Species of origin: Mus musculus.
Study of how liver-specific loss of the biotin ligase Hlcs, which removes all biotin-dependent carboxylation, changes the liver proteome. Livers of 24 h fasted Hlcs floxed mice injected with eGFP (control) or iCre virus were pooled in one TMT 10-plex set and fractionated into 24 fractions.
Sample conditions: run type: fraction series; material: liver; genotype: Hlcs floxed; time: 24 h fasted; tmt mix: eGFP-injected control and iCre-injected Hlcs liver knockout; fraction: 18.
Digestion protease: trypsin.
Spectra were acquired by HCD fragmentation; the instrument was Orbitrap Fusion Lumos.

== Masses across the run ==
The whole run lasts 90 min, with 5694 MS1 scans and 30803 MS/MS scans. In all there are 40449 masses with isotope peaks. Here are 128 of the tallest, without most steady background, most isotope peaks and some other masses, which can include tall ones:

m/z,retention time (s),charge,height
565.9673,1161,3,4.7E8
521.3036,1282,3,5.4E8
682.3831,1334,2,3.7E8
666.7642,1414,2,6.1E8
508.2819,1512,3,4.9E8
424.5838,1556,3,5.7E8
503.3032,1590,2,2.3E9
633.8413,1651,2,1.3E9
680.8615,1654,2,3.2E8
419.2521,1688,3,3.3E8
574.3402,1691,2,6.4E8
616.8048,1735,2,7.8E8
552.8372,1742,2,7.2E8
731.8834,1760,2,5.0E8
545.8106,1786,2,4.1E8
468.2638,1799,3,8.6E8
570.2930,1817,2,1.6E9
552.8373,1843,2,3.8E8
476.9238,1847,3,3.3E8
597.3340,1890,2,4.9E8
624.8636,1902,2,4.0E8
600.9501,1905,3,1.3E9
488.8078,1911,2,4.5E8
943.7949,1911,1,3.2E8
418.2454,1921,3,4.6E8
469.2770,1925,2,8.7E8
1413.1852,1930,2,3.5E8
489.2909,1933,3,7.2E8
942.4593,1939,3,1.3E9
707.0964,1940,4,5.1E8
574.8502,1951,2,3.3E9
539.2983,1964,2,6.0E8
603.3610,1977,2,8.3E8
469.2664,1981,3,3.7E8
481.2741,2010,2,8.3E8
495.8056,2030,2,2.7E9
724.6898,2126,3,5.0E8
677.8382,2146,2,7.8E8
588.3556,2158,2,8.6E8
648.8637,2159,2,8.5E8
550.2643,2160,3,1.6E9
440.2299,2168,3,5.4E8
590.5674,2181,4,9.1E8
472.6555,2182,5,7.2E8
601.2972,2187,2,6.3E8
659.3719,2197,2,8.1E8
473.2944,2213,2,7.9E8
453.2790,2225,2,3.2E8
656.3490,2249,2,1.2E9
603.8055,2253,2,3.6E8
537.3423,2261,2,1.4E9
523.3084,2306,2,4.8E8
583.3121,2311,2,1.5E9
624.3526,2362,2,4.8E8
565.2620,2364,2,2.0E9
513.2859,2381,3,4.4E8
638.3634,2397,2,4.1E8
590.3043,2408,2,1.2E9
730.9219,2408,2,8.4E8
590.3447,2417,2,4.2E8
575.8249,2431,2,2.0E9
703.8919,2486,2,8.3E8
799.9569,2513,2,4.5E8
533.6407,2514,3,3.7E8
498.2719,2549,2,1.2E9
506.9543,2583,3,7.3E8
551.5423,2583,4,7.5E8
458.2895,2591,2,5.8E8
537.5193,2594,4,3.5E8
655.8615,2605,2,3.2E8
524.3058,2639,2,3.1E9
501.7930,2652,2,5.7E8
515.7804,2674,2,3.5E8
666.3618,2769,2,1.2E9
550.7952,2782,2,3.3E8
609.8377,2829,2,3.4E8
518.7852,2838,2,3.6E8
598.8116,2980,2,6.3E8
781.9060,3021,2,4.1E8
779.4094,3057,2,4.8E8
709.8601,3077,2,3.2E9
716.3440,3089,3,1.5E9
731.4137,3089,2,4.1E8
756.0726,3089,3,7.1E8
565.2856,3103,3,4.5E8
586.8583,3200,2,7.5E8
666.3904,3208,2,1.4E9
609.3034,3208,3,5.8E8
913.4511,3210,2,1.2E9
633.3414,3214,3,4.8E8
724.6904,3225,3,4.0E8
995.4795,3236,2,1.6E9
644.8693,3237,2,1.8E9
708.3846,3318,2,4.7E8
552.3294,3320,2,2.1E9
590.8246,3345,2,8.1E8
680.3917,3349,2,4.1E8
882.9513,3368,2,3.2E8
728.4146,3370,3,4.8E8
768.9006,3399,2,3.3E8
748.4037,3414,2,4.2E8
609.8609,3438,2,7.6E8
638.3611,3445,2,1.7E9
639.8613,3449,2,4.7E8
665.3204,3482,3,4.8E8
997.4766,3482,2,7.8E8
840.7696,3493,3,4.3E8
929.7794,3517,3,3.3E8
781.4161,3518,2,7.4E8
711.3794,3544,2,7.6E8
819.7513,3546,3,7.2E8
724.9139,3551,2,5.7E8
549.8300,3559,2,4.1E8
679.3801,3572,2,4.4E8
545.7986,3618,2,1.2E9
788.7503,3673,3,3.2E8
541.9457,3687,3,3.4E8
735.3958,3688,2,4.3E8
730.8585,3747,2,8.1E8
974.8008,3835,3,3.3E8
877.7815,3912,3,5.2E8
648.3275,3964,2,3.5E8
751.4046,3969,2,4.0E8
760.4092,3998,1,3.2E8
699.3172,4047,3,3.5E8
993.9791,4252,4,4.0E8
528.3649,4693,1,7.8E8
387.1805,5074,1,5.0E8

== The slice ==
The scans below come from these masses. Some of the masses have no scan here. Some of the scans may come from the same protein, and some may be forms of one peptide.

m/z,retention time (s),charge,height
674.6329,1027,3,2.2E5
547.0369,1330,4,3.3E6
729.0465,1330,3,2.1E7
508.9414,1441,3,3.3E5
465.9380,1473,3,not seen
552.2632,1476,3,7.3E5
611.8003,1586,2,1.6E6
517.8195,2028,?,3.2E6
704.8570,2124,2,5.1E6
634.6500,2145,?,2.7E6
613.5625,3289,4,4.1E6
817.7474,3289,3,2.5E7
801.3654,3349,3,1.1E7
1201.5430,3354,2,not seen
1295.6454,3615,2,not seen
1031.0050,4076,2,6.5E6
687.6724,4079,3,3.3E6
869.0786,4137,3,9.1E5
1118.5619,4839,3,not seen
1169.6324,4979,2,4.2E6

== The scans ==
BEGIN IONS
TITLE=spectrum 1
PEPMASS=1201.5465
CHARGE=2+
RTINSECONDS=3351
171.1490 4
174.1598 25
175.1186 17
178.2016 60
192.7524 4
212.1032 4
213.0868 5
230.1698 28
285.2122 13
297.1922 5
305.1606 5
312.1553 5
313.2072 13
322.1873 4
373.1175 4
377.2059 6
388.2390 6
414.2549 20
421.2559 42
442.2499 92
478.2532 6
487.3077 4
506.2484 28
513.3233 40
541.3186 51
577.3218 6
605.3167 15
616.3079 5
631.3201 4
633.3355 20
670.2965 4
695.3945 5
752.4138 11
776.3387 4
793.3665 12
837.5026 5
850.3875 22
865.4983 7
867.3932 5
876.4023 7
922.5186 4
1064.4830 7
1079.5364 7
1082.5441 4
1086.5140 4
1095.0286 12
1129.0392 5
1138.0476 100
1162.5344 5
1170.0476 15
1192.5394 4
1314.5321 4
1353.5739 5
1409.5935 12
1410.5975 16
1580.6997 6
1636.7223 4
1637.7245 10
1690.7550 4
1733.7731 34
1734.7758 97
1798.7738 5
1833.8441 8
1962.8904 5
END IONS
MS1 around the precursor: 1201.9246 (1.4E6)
Proposed peptide: (tmt)-M(ox)EVPGGIGC(cam)QSTM(ox)C(cam)PDVFR 0.80; else (tmt)-M(ox)EVP(ox)GGIGC(cam)QSTMC(cam)PDVFR 0.05
Same sequence; the site is what is uncertain.
Source protein: Alanine--glyoxylate aminotransferase 2, mitochondrial (Agxt2, Q3UEG6)
Fragment matches (first sequence):
  175.12 y(1)
  322.19 y(2)
  421.26 y(3)
  633.34 y(5)
  793.37 y(6)
  377.21 b(1)
  506.25 b(2)
  605.32 b(3)
  305.16 y(2)-NH3
  616.31 y(5)-NH3
  776.34 y(6)-NH3
  876.40 y(7)-CH4SO
  1064.48 y(9)-CH4SO
  1409.59 y(12)-CH4SO
  1636.72 y(15)-CH4SO
  1733.77 y(16)-CH4SO
  442.25 b(2)-CH4SO
  541.32 b(3)-CH4SO
  695.39 b(5)-CH4SO
  752.41 b(6)-CH4SO
  865.50 b(7)-CH4SO
  922.52 b(8)-CH4SO
  1082.54 b(9)-CH4SO
  478.25 a(2)
  577.32 a(3)
  1192.54 parent-H2O²⁺
  230.17 cleaved tag
  1410.60 y(12)-CH4SO+i

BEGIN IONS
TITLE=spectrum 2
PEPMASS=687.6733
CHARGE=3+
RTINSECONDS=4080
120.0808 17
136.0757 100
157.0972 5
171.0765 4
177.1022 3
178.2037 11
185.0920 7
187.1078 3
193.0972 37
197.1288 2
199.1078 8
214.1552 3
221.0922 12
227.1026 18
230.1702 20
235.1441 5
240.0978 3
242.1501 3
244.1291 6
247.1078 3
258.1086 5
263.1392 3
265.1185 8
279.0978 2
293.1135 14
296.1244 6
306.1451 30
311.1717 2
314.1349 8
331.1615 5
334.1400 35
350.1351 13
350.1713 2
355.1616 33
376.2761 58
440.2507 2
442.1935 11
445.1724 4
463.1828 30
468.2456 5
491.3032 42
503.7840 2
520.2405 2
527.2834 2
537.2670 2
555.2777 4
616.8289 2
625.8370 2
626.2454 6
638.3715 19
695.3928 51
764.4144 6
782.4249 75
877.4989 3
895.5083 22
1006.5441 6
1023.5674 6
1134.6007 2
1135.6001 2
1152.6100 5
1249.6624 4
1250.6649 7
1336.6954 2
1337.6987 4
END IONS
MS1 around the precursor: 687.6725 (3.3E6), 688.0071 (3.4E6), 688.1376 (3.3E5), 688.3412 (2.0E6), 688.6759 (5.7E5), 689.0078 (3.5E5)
Proposed peptide: (ac)-AGYEYVSPEQLSGFDK(tmt) 0.99
Source protein: Ethanolaminephosphotransferase 1 (Selenoi, Q80TA1)
Fragment matches:
  376.28 y(1)
  491.30 y(2)
  638.37 y(3)
  695.39 y(4)
  782.42 y(5)
  895.51 y(6)
  1023.57 y(7)
  1152.61 y(8)
  1249.66 y(9)
  1336.70 y(10)
  171.08 b(2)
  334.14 b(3)
  463.18 b(4)
  626.25 b(5)
  764.41 y(5)-H2O
  877.50 y(6)-H2O
  1006.54 y(7)-NH3
  1134.60 y(8)-H2O
  445.17 b(4)-H2O
  306.15 a(3)
  157.10 SP-CO internal
  185.09 SP internal
  187.11 VS internal
  193.10 GY-CO internal
  199.11 PE-CO internal
  214.16 QL-CO internal
  221.09 GY internal
  227.10 PE internal
  235.14 YV-CO internal
  240.10 EQ-H2O internal
  242.15 QL internal
  258.11 EQ internal
  263.14 YV internal
  265.12 YE-CO internal
  293.11 YE internal
  296.12 SPE-H2O internal
  314.13 SPE internal
  350.14 GYE internal
  350.17 YVS internal
  355.16 PEQ internal
  442.19 SPEQ internal
  468.25 PEQL internal
  555.28 PEQLS internal
  120.08 imm. F
  136.08 imm. Y
  230.17 cleaved tag
  1135.60 y(8)-H2O+i

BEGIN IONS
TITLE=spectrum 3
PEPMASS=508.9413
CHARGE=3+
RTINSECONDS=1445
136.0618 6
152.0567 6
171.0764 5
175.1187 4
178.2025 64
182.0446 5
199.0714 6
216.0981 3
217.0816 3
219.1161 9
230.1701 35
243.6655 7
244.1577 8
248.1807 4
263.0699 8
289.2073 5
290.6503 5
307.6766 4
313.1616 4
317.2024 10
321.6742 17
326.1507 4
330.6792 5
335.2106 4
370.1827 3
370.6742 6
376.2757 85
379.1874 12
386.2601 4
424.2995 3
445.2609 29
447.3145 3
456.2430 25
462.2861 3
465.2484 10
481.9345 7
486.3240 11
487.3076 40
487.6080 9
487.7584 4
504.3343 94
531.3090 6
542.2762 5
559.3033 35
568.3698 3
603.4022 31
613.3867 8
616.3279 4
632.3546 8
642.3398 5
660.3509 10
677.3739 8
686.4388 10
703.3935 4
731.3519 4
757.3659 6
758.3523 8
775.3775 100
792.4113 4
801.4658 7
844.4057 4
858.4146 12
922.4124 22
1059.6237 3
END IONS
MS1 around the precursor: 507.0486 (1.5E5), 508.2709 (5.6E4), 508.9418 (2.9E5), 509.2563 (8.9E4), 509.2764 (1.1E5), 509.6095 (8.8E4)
Proposed peptide: (tmt)-SQNTDM(ox)VQK(tmt) 0.99
Source protein: Clathrin interactor 1 (Clint1, Q99KN9)
Fragment matches:
  376.28 y(1)
  504.33 y(2)
  603.40 y(3)
  317.20 b(1)
  445.26 b(2)
  559.30 b(3)
  660.35 b(4)
  775.38 b(5)
  922.41 b(6)
  486.32 y(2)-H2O
  487.31 y(2)-NH3
  244.16 y(2)-NH3²⁺
  686.44 y(4)-CH4SO
  801.47 y(5)-CH4SO
  542.28 b(3)-NH3
  642.34 b(4)-H2O
  757.37 b(5)-H2O
  758.35 b(5)-NH3
  858.41 b(6)-CH4SO
  289.21 a(1)
  531.31 a(3)
  632.35 a(4)
  487.61 parent-CH4SO³⁺
  199.07 TD-H2O internal
  216.10 NT internal
  217.08 TD internal
  263.07 DM(ox) internal
  230.17 cleaved tag

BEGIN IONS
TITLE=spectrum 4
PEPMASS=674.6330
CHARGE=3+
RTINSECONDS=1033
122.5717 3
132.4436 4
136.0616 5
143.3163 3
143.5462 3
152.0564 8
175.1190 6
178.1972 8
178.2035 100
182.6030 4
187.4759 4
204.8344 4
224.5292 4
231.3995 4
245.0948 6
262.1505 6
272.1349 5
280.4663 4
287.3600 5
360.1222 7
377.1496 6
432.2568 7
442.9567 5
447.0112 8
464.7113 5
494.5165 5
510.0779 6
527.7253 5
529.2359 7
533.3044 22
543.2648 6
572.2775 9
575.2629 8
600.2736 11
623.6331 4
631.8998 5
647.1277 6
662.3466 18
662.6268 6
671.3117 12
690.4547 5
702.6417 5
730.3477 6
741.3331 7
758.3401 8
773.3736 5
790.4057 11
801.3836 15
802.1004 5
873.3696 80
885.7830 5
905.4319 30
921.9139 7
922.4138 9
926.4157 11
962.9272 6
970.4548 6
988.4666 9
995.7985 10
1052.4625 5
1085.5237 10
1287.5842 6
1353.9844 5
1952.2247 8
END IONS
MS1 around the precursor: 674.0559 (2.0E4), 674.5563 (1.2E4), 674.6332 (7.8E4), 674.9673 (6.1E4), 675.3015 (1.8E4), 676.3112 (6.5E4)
Proposed peptide: not identified

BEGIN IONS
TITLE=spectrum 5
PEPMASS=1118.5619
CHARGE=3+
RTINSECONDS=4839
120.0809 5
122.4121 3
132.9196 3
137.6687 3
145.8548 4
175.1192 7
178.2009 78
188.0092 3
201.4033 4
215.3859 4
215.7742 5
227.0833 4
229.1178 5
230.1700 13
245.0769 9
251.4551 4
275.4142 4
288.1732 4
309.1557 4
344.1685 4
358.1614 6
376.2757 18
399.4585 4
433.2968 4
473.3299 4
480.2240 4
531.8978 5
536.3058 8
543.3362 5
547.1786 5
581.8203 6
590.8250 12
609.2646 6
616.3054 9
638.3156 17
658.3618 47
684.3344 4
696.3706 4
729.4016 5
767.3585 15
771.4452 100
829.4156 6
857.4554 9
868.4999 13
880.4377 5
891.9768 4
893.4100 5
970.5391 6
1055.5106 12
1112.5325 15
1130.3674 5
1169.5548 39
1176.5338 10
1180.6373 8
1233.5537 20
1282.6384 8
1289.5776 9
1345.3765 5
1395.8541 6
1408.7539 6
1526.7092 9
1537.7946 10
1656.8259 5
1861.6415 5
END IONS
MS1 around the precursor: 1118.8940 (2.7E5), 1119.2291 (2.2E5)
Proposed peptide: (tmt)-LAEDLPPNTLDELIDELGGPENVAEM(ox)TGR 0.90
Source protein: Protein strawberry notch homolog 1 (Sbno1, Q689Z5)
Fragment matches:
  175.12 y(1)
  480.22 y(4)
  609.26 y(5)
  893.41 y(8)
  1176.53 y(11)
  1233.55 y(12)
  543.34 b(3)
  658.36 b(4)
  771.45 b(5)
  868.50 b(6)
  1180.64 b(9)
  1408.75 b(11)
  1537.79 b(12)
  616.31 y(6)-CH4SO
  829.42 y(8)-CH4SO
  1055.51 y(10)-CH4SO
  1112.53 y(11)-CH4SO
  1169.55 y(12)-CH4SO
  1282.64 y(13)-CH4SO
  1526.71 y(15)-CH4SO
  309.16 PPN internal
  358.16 EDL internal
  638.32 PPNTLD internal
  230.17 cleaved tag

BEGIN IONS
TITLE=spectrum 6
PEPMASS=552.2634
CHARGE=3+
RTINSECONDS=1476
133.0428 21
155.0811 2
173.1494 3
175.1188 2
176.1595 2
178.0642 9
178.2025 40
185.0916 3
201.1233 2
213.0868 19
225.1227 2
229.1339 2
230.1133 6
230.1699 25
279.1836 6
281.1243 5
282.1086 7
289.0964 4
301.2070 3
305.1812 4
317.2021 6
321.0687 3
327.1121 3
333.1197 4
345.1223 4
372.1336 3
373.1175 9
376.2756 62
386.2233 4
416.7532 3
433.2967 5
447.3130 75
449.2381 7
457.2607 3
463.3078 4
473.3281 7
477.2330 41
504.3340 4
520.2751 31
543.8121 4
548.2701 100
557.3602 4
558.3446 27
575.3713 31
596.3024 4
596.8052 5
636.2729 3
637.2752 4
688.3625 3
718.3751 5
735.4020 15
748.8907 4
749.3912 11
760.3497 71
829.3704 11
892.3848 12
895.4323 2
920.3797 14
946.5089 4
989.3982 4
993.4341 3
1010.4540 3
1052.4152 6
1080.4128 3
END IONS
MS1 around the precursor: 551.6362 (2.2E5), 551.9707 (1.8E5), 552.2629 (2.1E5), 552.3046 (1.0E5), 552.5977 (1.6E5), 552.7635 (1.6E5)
Proposed peptide: (tmt)-SC(cam)APDC(cam)C(cam)QAK(tmt) 0.99
Source protein: Alanine--glyoxylate aminotransferase 2, mitochondrial (Agxt2, Q3UEG6)
Fragment matches:
  376.28 y(1)
  447.31 y(2)
  575.37 y(3)
  735.40 y(4)
  895.43 y(5)
  1010.45 y(6)
  317.20 b(1)
  477.23 b(2)
  548.27 b(3)
  760.35 b(5)
  920.38 b(6)
  1080.41 b(7)
  557.36 y(3)-H2O
  558.34 y(3)-NH3
  718.38 y(4)-NH3
  993.43 y(6)-NH3
  449.24 a(2)
  520.28 a(3)
  892.38 a(6)
  1052.42 a(7)
  185.09 PD-CO internal
  213.09 PD internal
  289.10 C(cam)Q internal
  321.07 C(cam)C(cam) internal
  373.12 PDC(cam) internal
  133.04 imm. C(cam)
  230.17 cleaved tag

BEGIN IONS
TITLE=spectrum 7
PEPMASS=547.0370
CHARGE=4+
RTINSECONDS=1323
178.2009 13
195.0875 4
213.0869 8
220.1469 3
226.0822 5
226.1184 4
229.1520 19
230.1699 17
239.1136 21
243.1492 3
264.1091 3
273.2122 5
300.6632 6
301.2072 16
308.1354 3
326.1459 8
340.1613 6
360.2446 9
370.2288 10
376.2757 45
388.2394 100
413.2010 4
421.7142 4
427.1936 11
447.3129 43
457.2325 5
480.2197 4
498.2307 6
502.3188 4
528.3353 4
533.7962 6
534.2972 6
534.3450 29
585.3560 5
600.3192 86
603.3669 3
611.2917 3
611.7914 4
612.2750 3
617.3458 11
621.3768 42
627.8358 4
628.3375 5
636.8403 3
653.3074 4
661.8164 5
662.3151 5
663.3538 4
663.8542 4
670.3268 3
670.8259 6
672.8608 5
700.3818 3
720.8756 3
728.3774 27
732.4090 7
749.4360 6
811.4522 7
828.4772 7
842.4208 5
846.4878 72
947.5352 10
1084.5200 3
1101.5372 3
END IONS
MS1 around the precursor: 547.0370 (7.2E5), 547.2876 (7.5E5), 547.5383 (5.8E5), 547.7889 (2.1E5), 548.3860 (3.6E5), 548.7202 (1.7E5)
Proposed peptide: (tmt)-ASPDQNASTHTPQSSAK(tmt) 0.99
Source protein: Clathrin interactor 1 (Clint1, Q99KN9)
Fragment matches:
  376.28 y(1)
  447.31 y(2)
  534.35 y(3)
  621.38 y(4)
  749.44 y(5)
  846.49 y(6)
  947.54 y(7)
  636.84 y(10)²⁺
  301.21 b(1)
  388.24 b(2)
  600.32 b(4)
  728.38 b(5)
  842.42 b(6)
  1101.54 b(9)
  670.33 b(11)²⁺
  603.37 y(4)-H2O
  732.41 y(5)-NH3
  828.48 y(6)-H2O
  533.80 y(8)-H2O²⁺
  627.84 y(10)-H2O²⁺
  663.35 y(11)-H2O²⁺
  370.23 b(2)-H2O
  1084.52 b(9)-NH3
  611.29 b(10)-NH3²⁺
  661.82 b(11)-NH3²⁺
  273.21 a(1)
  360.24 a(2)
  700.38 a(5)
  213.09 PD internal
  226.12 PQ internal
  239.11 TH internal
  308.14 STH-H2O internal
  326.15 STH internal
  340.16 THT internal
  427.19 STHT internal
  230.17 cleaved tag
  534.30 y(8)-H2O²⁺+i
  611.79 b(10)-NH3²⁺+i
  628.34 y(10)-H2O²⁺+i
  662.32 b(11)-NH3²⁺+i
  663.85 y(11)-H2O²⁺+i

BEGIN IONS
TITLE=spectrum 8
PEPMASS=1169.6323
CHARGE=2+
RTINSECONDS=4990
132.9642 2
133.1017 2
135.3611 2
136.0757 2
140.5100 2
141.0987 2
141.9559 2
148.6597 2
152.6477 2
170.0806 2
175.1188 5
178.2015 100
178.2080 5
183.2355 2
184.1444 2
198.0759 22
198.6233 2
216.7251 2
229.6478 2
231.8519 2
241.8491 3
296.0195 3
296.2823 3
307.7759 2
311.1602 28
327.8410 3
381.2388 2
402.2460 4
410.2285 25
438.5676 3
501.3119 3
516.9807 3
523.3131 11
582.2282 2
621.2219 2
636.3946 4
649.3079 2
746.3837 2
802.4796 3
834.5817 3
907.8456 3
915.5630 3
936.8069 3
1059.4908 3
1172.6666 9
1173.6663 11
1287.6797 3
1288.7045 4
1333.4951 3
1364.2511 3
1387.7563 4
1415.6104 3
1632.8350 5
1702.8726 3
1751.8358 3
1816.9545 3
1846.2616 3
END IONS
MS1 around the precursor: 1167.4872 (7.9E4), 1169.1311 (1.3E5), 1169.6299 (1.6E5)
Proposed peptide: not identified

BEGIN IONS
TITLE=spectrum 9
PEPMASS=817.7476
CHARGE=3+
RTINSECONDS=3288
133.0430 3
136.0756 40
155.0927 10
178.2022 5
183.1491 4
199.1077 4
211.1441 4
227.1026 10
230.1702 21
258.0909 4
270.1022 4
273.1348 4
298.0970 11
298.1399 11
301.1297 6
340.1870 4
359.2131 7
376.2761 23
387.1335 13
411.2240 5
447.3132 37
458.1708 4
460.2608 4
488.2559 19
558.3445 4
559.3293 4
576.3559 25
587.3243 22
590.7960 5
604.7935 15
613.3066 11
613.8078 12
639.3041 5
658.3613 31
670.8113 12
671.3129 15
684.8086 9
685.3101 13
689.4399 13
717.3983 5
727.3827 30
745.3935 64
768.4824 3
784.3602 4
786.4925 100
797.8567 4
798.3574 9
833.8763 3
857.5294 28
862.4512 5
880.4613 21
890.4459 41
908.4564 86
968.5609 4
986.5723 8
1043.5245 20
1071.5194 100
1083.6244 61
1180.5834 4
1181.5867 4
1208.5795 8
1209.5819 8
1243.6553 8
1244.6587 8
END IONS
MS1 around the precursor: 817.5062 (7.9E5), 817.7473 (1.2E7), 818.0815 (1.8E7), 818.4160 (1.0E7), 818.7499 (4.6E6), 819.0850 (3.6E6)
Proposed peptide: (tmt)-EEVASYYHC(cam)PEAPLEAK(tmt) 0.99
Source protein: Tyrosine aminotransferase (Tat, Q8QZR1)
Fragment matches:
  376.28 y(1)
  447.31 y(2)
  576.36 y(3)
  689.44 y(4)
  786.49 y(5)
  857.53 y(6)
  986.57 y(7)
  1083.62 y(8)
  1243.66 y(9)
  359.21 b(1)
  488.26 b(2)
  587.32 b(3)
  658.36 b(4)
  745.39 b(5)
  908.46 b(6)
  1071.52 b(7)
  1208.58 b(8)
  604.79 b(8)²⁺
  684.81 b(9)²⁺
  797.86 b(11)²⁺
  558.34 y(3)-H2O
  768.48 y(5)-H2O
  968.56 y(7)-H2O
  727.38 b(5)-H2O
  890.45 b(6)-H2O
  460.26 a(2)
  559.33 a(3)
  717.40 a(5)
  880.46 a(6)
  1043.52 a(7)
  1180.58 a(8)
  183.15 PL-CO internal
  199.11 PE-CO internal
  211.14 PL internal
  227.10 PE internal
  258.09 C(cam)P internal
  270.10 HC(cam)-CO internal
  273.13 YH-CO internal
  298.10 HC(cam) internal
  298.14 PEA internal
  301.13 YH internal
  340.19 PLE internal
  387.13 C(cam)PE internal
  411.22 EAPL internal
  458.17 C(cam)PEA internal
  133.04 imm. C(cam)
  136.08 imm. Y
  230.17 cleaved tag
  685.31 b(9)²⁺+i
  1181.59 a(8)+i
  1209.58 b(8)+i
  1244.66 y(9)+i

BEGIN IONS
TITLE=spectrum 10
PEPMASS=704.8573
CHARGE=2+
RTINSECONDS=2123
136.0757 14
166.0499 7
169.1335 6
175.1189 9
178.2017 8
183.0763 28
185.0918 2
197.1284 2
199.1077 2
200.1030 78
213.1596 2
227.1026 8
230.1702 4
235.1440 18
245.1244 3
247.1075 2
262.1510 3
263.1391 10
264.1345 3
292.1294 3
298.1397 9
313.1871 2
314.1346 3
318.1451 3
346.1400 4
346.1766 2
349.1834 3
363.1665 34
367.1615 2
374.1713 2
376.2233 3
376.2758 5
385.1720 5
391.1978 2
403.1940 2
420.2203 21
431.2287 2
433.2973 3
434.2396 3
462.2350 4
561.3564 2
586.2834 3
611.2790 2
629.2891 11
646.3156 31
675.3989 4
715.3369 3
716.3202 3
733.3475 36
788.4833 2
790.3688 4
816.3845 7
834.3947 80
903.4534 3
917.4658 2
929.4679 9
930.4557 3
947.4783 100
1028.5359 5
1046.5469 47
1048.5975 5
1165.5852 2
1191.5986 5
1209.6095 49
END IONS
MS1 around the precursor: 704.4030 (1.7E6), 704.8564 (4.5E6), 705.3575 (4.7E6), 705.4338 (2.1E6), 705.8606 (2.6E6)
Proposed peptide: AQYVLTSPEASSR 0.99
Source protein: Phosphatidylinositol-glycan-specific phospholipase D (Gpld1, O70362)
Fragment matches:
  175.12 y(1)
  262.15 y(2)
  349.18 y(3)
  420.22 y(4)
  646.32 y(6)
  733.35 y(7)
  834.39 y(8)
  947.48 y(9)
  1046.55 y(10)
  1209.61 y(11)
  200.10 b(2)
  363.17 b(3)
  462.24 b(4)
  245.12 y(2)-NH3
  403.19 y(4)-NH3
  629.29 y(6)-NH3
  715.34 y(7)-H2O
  716.32 y(7)-NH3
  816.38 y(8)-H2O
  929.47 y(9)-H2O
  930.46 y(9)-NH3
  1028.54 y(10)-H2O
  1191.60 y(11)-H2O
  183.08 b(2)-NH3
  346.14 b(3)-NH3
  434.24 a(4)
  185.09 SP internal
  199.11 PE-CO internal
  213.16 VL internal
  227.10 PE internal
  235.14 YV-CO internal
  263.14 YV internal
  264.13 QY-CO internal
  292.13 QY internal
  298.14 PEA internal
  314.13 SPE internal
  376.22 YVL internal
  385.17 SPEA internal
  391.20 QYV internal
  136.08 imm. Y

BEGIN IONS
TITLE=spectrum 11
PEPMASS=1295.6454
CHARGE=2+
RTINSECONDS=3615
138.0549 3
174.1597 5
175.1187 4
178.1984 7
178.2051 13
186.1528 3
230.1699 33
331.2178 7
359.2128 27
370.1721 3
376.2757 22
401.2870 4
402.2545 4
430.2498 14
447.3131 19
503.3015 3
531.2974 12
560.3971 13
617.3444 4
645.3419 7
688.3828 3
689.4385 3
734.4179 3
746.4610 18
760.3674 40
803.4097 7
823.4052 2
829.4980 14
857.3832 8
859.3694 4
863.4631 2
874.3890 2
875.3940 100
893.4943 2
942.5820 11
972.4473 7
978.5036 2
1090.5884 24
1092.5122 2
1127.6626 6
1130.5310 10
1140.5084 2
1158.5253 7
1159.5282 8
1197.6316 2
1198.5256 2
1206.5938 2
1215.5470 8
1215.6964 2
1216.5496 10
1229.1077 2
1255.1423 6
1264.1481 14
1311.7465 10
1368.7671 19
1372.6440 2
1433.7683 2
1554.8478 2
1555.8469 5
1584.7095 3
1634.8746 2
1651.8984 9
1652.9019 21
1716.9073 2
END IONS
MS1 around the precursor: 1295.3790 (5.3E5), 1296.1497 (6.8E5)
Proposed peptide: (tmt)-EATNDDPWGPSGQLM(ox)GEIAK(tmt) 0.99
Source protein: Clathrin interactor 1 (Clint1, Q99KN9)
Fragment matches:
  376.28 y(1)
  447.31 y(2)
  560.40 y(3)
  689.44 y(4)
  746.46 y(5)
  893.49 y(6)
  688.38 y(11)²⁺
  359.21 b(1)
  430.25 b(2)
  531.30 b(3)
  645.34 b(4)
  760.37 b(5)
  875.39 b(6)
  972.45 b(7)
  1158.53 b(8)
  1215.55 b(9)
  1584.71 b(13)
  829.50 y(6)-CH4SO
  942.58 y(7)-CH4SO
  1127.66 y(9)-CH4SO
  1311.75 y(11)-CH4SO
  1368.77 y(12)-CH4SO
  1554.85 y(13)-CH4SO
  1651.90 y(14)-CH4SO
  857.38 b(6)-H2O
  1140.51 b(8)-H2O
  1198.53 b(9)-NH3
  331.22 a(1)
  402.25 a(2)
  503.30 a(3)
  617.34 a(4)
  1130.53 a(8)
  370.17 PSGQ internal
  230.17 cleaved tag
  1159.53 b(8)+i
  1216.55 b(9)+i

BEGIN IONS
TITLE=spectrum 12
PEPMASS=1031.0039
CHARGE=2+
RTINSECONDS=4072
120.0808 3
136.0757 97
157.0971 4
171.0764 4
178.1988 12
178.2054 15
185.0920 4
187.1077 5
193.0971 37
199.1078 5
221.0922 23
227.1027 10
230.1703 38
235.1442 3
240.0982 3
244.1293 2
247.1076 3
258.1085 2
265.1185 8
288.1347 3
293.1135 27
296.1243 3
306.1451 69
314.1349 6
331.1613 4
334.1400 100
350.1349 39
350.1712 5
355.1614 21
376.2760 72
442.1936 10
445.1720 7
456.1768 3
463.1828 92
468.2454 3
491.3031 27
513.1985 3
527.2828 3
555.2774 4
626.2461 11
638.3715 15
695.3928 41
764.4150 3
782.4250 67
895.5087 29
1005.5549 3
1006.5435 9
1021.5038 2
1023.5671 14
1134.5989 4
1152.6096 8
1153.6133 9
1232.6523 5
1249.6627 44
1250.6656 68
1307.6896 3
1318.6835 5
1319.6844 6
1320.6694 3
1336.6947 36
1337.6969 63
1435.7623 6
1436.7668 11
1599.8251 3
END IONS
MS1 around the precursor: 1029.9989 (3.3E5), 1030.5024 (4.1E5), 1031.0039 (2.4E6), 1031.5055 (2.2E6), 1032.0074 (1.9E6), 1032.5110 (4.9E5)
The same neutral mass as scan 2, in a different charge state and at about the same time. The peaks in common include that scan's y(3), y(4), y(5), y(6), y(7), y(8), y(9) and y(10).
Proposed peptide: (ac)-AGYEYVSPEQLSGFDK(tmt) 0.99
Source protein: Ethanolaminephosphotransferase 1 (Selenoi, Q80TA1)
Fragment matches:
  376.28 y(1)
  491.30 y(2)
  638.37 y(3)
  695.39 y(4)
  782.43 y(5)
  895.51 y(6)
  1023.57 y(7)
  1152.61 y(8)
  1249.66 y(9)
  1336.69 y(10)
  1435.76 y(11)
  171.08 b(2)
  334.14 b(3)
  463.18 b(4)
  626.25 b(5)
  764.42 y(5)-H2O
  1005.55 y(7)-H2O
  1006.54 y(7)-NH3
  1134.60 y(8)-H2O
  1318.68 y(10)-H2O
  445.17 b(4)-H2O
  306.15 a(3)
  157.10 SP-CO internal
  185.09 SP internal
  187.11 VS internal
  193.10 GY-CO internal
  199.11 PE-CO internal
  221.09 GY internal
  227.10 PE internal
  240.10 EQ-H2O internal
  258.11 EQ internal
  265.12 YE-CO internal
  293.11 YE internal
  296.12 SPE-H2O internal
  314.13 SPE internal
  350.13 GYE internal
  350.17 YVS internal
  355.16 PEQ internal
  442.19 SPEQ internal
  456.18 YEY internal
  468.25 PEQL internal
  513.20 GYEY internal
  555.28 PEQLS internal
  120.08 imm. F
  136.08 imm. Y
  230.17 cleaved tag
  1153.61 y(8)+i
  1250.67 y(9)+i
  1319.68 y(10)-H2O+i

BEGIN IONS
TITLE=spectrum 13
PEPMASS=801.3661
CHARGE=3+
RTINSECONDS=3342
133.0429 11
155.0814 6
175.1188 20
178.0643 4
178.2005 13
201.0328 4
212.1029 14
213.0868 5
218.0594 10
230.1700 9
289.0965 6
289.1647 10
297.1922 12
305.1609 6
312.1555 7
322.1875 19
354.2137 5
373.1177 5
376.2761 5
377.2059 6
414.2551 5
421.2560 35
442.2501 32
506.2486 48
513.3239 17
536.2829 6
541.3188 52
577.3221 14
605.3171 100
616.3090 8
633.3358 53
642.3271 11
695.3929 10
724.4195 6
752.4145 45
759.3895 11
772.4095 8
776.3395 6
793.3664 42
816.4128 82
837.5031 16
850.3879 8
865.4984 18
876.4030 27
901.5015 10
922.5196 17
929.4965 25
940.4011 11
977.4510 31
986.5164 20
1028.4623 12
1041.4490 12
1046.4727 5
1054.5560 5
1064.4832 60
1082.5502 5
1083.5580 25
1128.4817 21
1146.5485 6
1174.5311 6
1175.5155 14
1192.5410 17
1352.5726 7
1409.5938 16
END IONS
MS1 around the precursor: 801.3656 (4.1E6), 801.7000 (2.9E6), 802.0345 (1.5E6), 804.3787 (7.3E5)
Proposed peptide: (tmt)-M(ox)EVPGGIGC(cam)QSTM(ox)C(cam)PDVFR 0.99
Source protein: Alanine--glyoxylate aminotransferase 2, mitochondrial (Agxt2, Q3UEG6)
Fragment matches:
  175.12 y(1)
  322.19 y(2)
  421.26 y(3)
  536.28 y(4)
  633.34 y(5)
  793.37 y(6)
  940.40 y(7)
  1041.45 y(8)
  1128.48 y(9)
  377.21 b(1)
  506.25 b(2)
  605.32 b(3)
  759.39 b(5)
  816.41 b(6)
  929.50 b(7)
  986.52 b(8)
  1146.55 b(9)
  305.16 y(2)-NH3
  616.31 y(5)-NH3
  776.34 y(6)-NH3
  876.40 y(7)-CH4SO
  977.45 y(8)-CH4SO
  1064.48 y(9)-CH4SO
  1192.54 y(10)-CH4SO
  1352.57 y(11)-CH4SO
  1409.59 y(12)-CH4SO
  442.25 b(2)-CH4SO
  541.32 b(3)-CH4SO
  695.39 b(5)-CH4SO
  752.41 b(6)-CH4SO
  865.50 b(7)-CH4SO
  922.52 b(8)-CH4SO
  1082.55 b(9)-CH4SO
  577.32 a(3)
  901.50 a(7)
  155.08 PG internal
  212.10 PGG internal
  213.09 PD internal
  218.06 GC(cam) internal
  289.10 C(cam)Q internal
  312.16 PDV internal
  373.12 C(cam)PD internal
  133.04 imm. C(cam)
  230.17 cleaved tag

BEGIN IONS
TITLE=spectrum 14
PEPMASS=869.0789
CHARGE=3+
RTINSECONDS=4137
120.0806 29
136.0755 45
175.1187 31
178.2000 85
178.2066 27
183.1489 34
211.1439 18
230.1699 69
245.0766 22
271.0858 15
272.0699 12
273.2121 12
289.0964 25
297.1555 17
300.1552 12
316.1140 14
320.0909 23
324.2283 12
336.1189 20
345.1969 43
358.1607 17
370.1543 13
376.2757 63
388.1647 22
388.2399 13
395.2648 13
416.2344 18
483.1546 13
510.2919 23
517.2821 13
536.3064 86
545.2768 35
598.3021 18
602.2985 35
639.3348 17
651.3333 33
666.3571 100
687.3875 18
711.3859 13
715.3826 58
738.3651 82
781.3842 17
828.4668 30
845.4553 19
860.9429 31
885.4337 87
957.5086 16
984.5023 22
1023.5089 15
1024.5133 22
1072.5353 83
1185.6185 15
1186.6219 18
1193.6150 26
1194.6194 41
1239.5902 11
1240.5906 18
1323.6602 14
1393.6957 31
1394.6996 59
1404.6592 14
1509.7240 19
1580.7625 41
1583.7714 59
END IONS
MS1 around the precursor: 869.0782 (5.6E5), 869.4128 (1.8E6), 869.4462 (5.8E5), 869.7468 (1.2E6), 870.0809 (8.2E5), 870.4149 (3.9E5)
Proposed peptide: QC(cam)VPILADEIYGDM(ox)VFSDC(cam)K(tmt) 0.99
Source protein: Tyrosine aminotransferase (Tat, Q8QZR1)
Fragment matches:
  376.28 y(1)
  536.31 y(2)
  651.33 y(3)
  738.37 y(4)
  885.43 y(5)
  984.50 y(6)
  289.10 b(2)
  388.16 b(3)
  598.30 b(5)
  711.39 b(6)
  1239.59 y(9)-CH4SO
  271.09 b(2)-H2O
  272.07 b(2)-NH3
  370.15 b(3)-H2O
  300.16 LAD internal
  316.11 ADE internal
  320.09 GDM(ox) internal
  324.23 PIL internal
  336.12 YGD internal
  358.16 DEI internal
  395.26 PILA internal
  483.15 YGDM(ox) internal
  510.29 PILAD internal
  639.33 PILADE internal
  120.08 imm. F
  136.08 imm. Y
  230.17 cleaved tag

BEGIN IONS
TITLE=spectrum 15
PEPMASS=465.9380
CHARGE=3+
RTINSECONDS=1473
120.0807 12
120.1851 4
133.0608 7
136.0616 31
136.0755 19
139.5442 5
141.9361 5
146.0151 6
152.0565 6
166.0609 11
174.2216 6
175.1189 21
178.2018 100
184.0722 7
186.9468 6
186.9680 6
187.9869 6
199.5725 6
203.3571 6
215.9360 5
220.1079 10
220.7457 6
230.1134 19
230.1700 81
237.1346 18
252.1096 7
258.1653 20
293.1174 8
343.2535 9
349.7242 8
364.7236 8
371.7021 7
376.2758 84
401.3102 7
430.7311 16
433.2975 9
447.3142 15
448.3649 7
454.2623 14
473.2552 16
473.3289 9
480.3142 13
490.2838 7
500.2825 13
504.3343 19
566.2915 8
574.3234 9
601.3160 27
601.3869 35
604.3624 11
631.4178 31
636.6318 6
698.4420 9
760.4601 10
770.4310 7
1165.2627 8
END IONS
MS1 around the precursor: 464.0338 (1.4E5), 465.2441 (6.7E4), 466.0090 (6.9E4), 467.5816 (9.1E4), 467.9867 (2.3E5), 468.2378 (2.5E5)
Proposed peptide: (tmt)-GGEQPPPGAK(tmt) 0.99
Source protein: Trafficking protein particle complex subunit 14 (Trappc14, Q3UTZ3)
Fragment matches:
  376.28 y(1)
  447.31 y(2)
  504.33 y(3)
  601.39 y(4)
  698.44 y(5)
  349.72 y(5)²⁺
  473.26 b(3)
  601.32 b(4)
  230.17 cleaved tag

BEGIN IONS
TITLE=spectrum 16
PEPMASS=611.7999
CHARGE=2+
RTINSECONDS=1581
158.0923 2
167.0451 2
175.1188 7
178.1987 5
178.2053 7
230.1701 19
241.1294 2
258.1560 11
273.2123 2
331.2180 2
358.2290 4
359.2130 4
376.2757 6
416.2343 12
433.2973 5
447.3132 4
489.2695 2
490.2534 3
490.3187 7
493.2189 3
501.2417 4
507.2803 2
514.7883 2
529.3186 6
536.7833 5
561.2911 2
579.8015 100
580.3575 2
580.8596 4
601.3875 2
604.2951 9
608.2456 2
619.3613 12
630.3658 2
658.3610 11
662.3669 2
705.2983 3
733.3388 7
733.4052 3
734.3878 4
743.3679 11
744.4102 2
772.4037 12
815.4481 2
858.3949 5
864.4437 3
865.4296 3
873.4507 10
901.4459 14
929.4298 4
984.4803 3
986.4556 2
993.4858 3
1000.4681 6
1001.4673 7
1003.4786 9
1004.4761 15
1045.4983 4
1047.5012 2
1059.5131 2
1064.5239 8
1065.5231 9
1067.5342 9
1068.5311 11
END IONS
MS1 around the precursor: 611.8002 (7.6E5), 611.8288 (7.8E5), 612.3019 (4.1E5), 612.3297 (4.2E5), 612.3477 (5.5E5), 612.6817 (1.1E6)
Proposed peptide: (tmt)-ADLENEM(ox)R 0.90
Source protein: GTP-binding protein 4 (Gtpbp4, Q99ME9)
Fragment matches:
  175.12 y(1)
  416.23 b(2)
  529.32 b(3)
  658.36 b(4)
  772.40 b(5)
  901.45 b(6)
  158.09 y(1)-NH3
  258.16 y(2)-CH4SO
  501.24 y(4)-CH4SO
  743.37 y(6)-CH4SO
  858.39 y(7)-CH4SO
  984.48 b(7)-CH4SO
  273.21 a(1)
  630.37 a(4)
  744.41 a(5)
  873.45 a(6)
  579.80 parent-CH4SO²⁺
  230.17 cleaved tag
Likely also present: (tmt)-EMAGDNK(tmt)/2 at m/z 611.83, with y(1) 376.28, b(2) 490.25, y(2) 490.32, b(3) 561.29, y(4) 662.37, b(5) 733.34, y(5) 733.41, y(6) 864.44

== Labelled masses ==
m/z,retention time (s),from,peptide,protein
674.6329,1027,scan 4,unassigned,-
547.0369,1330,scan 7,(tmt)-ASPDQNASTHTPQSSAK(tmt),Clint1
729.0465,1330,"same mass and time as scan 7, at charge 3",(tmt)-ASPDQNASTHTPQSSAK(tmt),Clint1
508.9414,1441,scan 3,(tmt)-SQNTDM(ox)VQK(tmt),Clint1
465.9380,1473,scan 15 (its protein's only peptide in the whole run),(tmt)-GGEQPPPGAK(tmt),Trappc14 (rests on one peptide)
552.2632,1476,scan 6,(tmt)-SC(cam)APDC(cam)C(cam)QAK(tmt),Agxt2
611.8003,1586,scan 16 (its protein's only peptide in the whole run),(tmt)-ADLENEM(ox)R,Gtpbp4 (rests on one peptide)
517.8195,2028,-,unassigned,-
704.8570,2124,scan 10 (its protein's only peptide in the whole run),AQYVLTSPEASSR,Gpld1 (rests on one peptide)
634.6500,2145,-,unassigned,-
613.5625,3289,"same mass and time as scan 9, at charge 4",(tmt)-EEVASYYHC(cam)PEAPLEAK(tmt),Tat
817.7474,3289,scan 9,(tmt)-EEVASYYHC(cam)PEAPLEAK(tmt),Tat
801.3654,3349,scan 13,(tmt)-M(ox)EVPGGIGC(cam)QSTM(ox)C(cam)PDVFR,Agxt2
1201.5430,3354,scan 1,(tmt)-M(ox)EVPGGIGC(cam)QSTM(ox)C(cam)PDVFR (site uncertain),Agxt2
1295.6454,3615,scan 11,(tmt)-EATNDDPWGPSGQLM(ox)GEIAK(tmt),Clint1
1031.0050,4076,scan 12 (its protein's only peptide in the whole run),(ac)-AGYEYVSPEQLSGFDK(tmt),Selenoi (rests on one peptide)
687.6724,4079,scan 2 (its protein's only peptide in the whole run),(ac)-AGYEYVSPEQLSGFDK(tmt),Selenoi (rests on one peptide)
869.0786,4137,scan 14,QC(cam)VPILADEIYGDM(ox)VFSDC(cam)K(tmt),Tat
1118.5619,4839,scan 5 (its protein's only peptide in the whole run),(tmt)-LAEDLPPNTLDELIDELGGPENVAEM(ox)TGR,Sbno1 (rests on one peptide)
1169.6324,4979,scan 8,unassigned,-

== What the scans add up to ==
- Scans 1, 6 and 13: 2 peptides of Alanine--glyoxylate aminotransferase 2, mitochondrial (Agxt2, Q3UEG6). These scans cover residues 214-232 and 252-261 of its 513 residues.
- Scans 3, 7 and 11: 3 peptides of Clathrin interactor 1 (Clint1, Q99KN9). These scans cover residues 38-57, 306-322 and 465-473 of its 631 residues.
- Scans 9 and 14: 2 peptides of Tyrosine aminotransferase (Tat, Q8QZR1). These scans cover residues 120-136 and 240-259 of its 454 residues.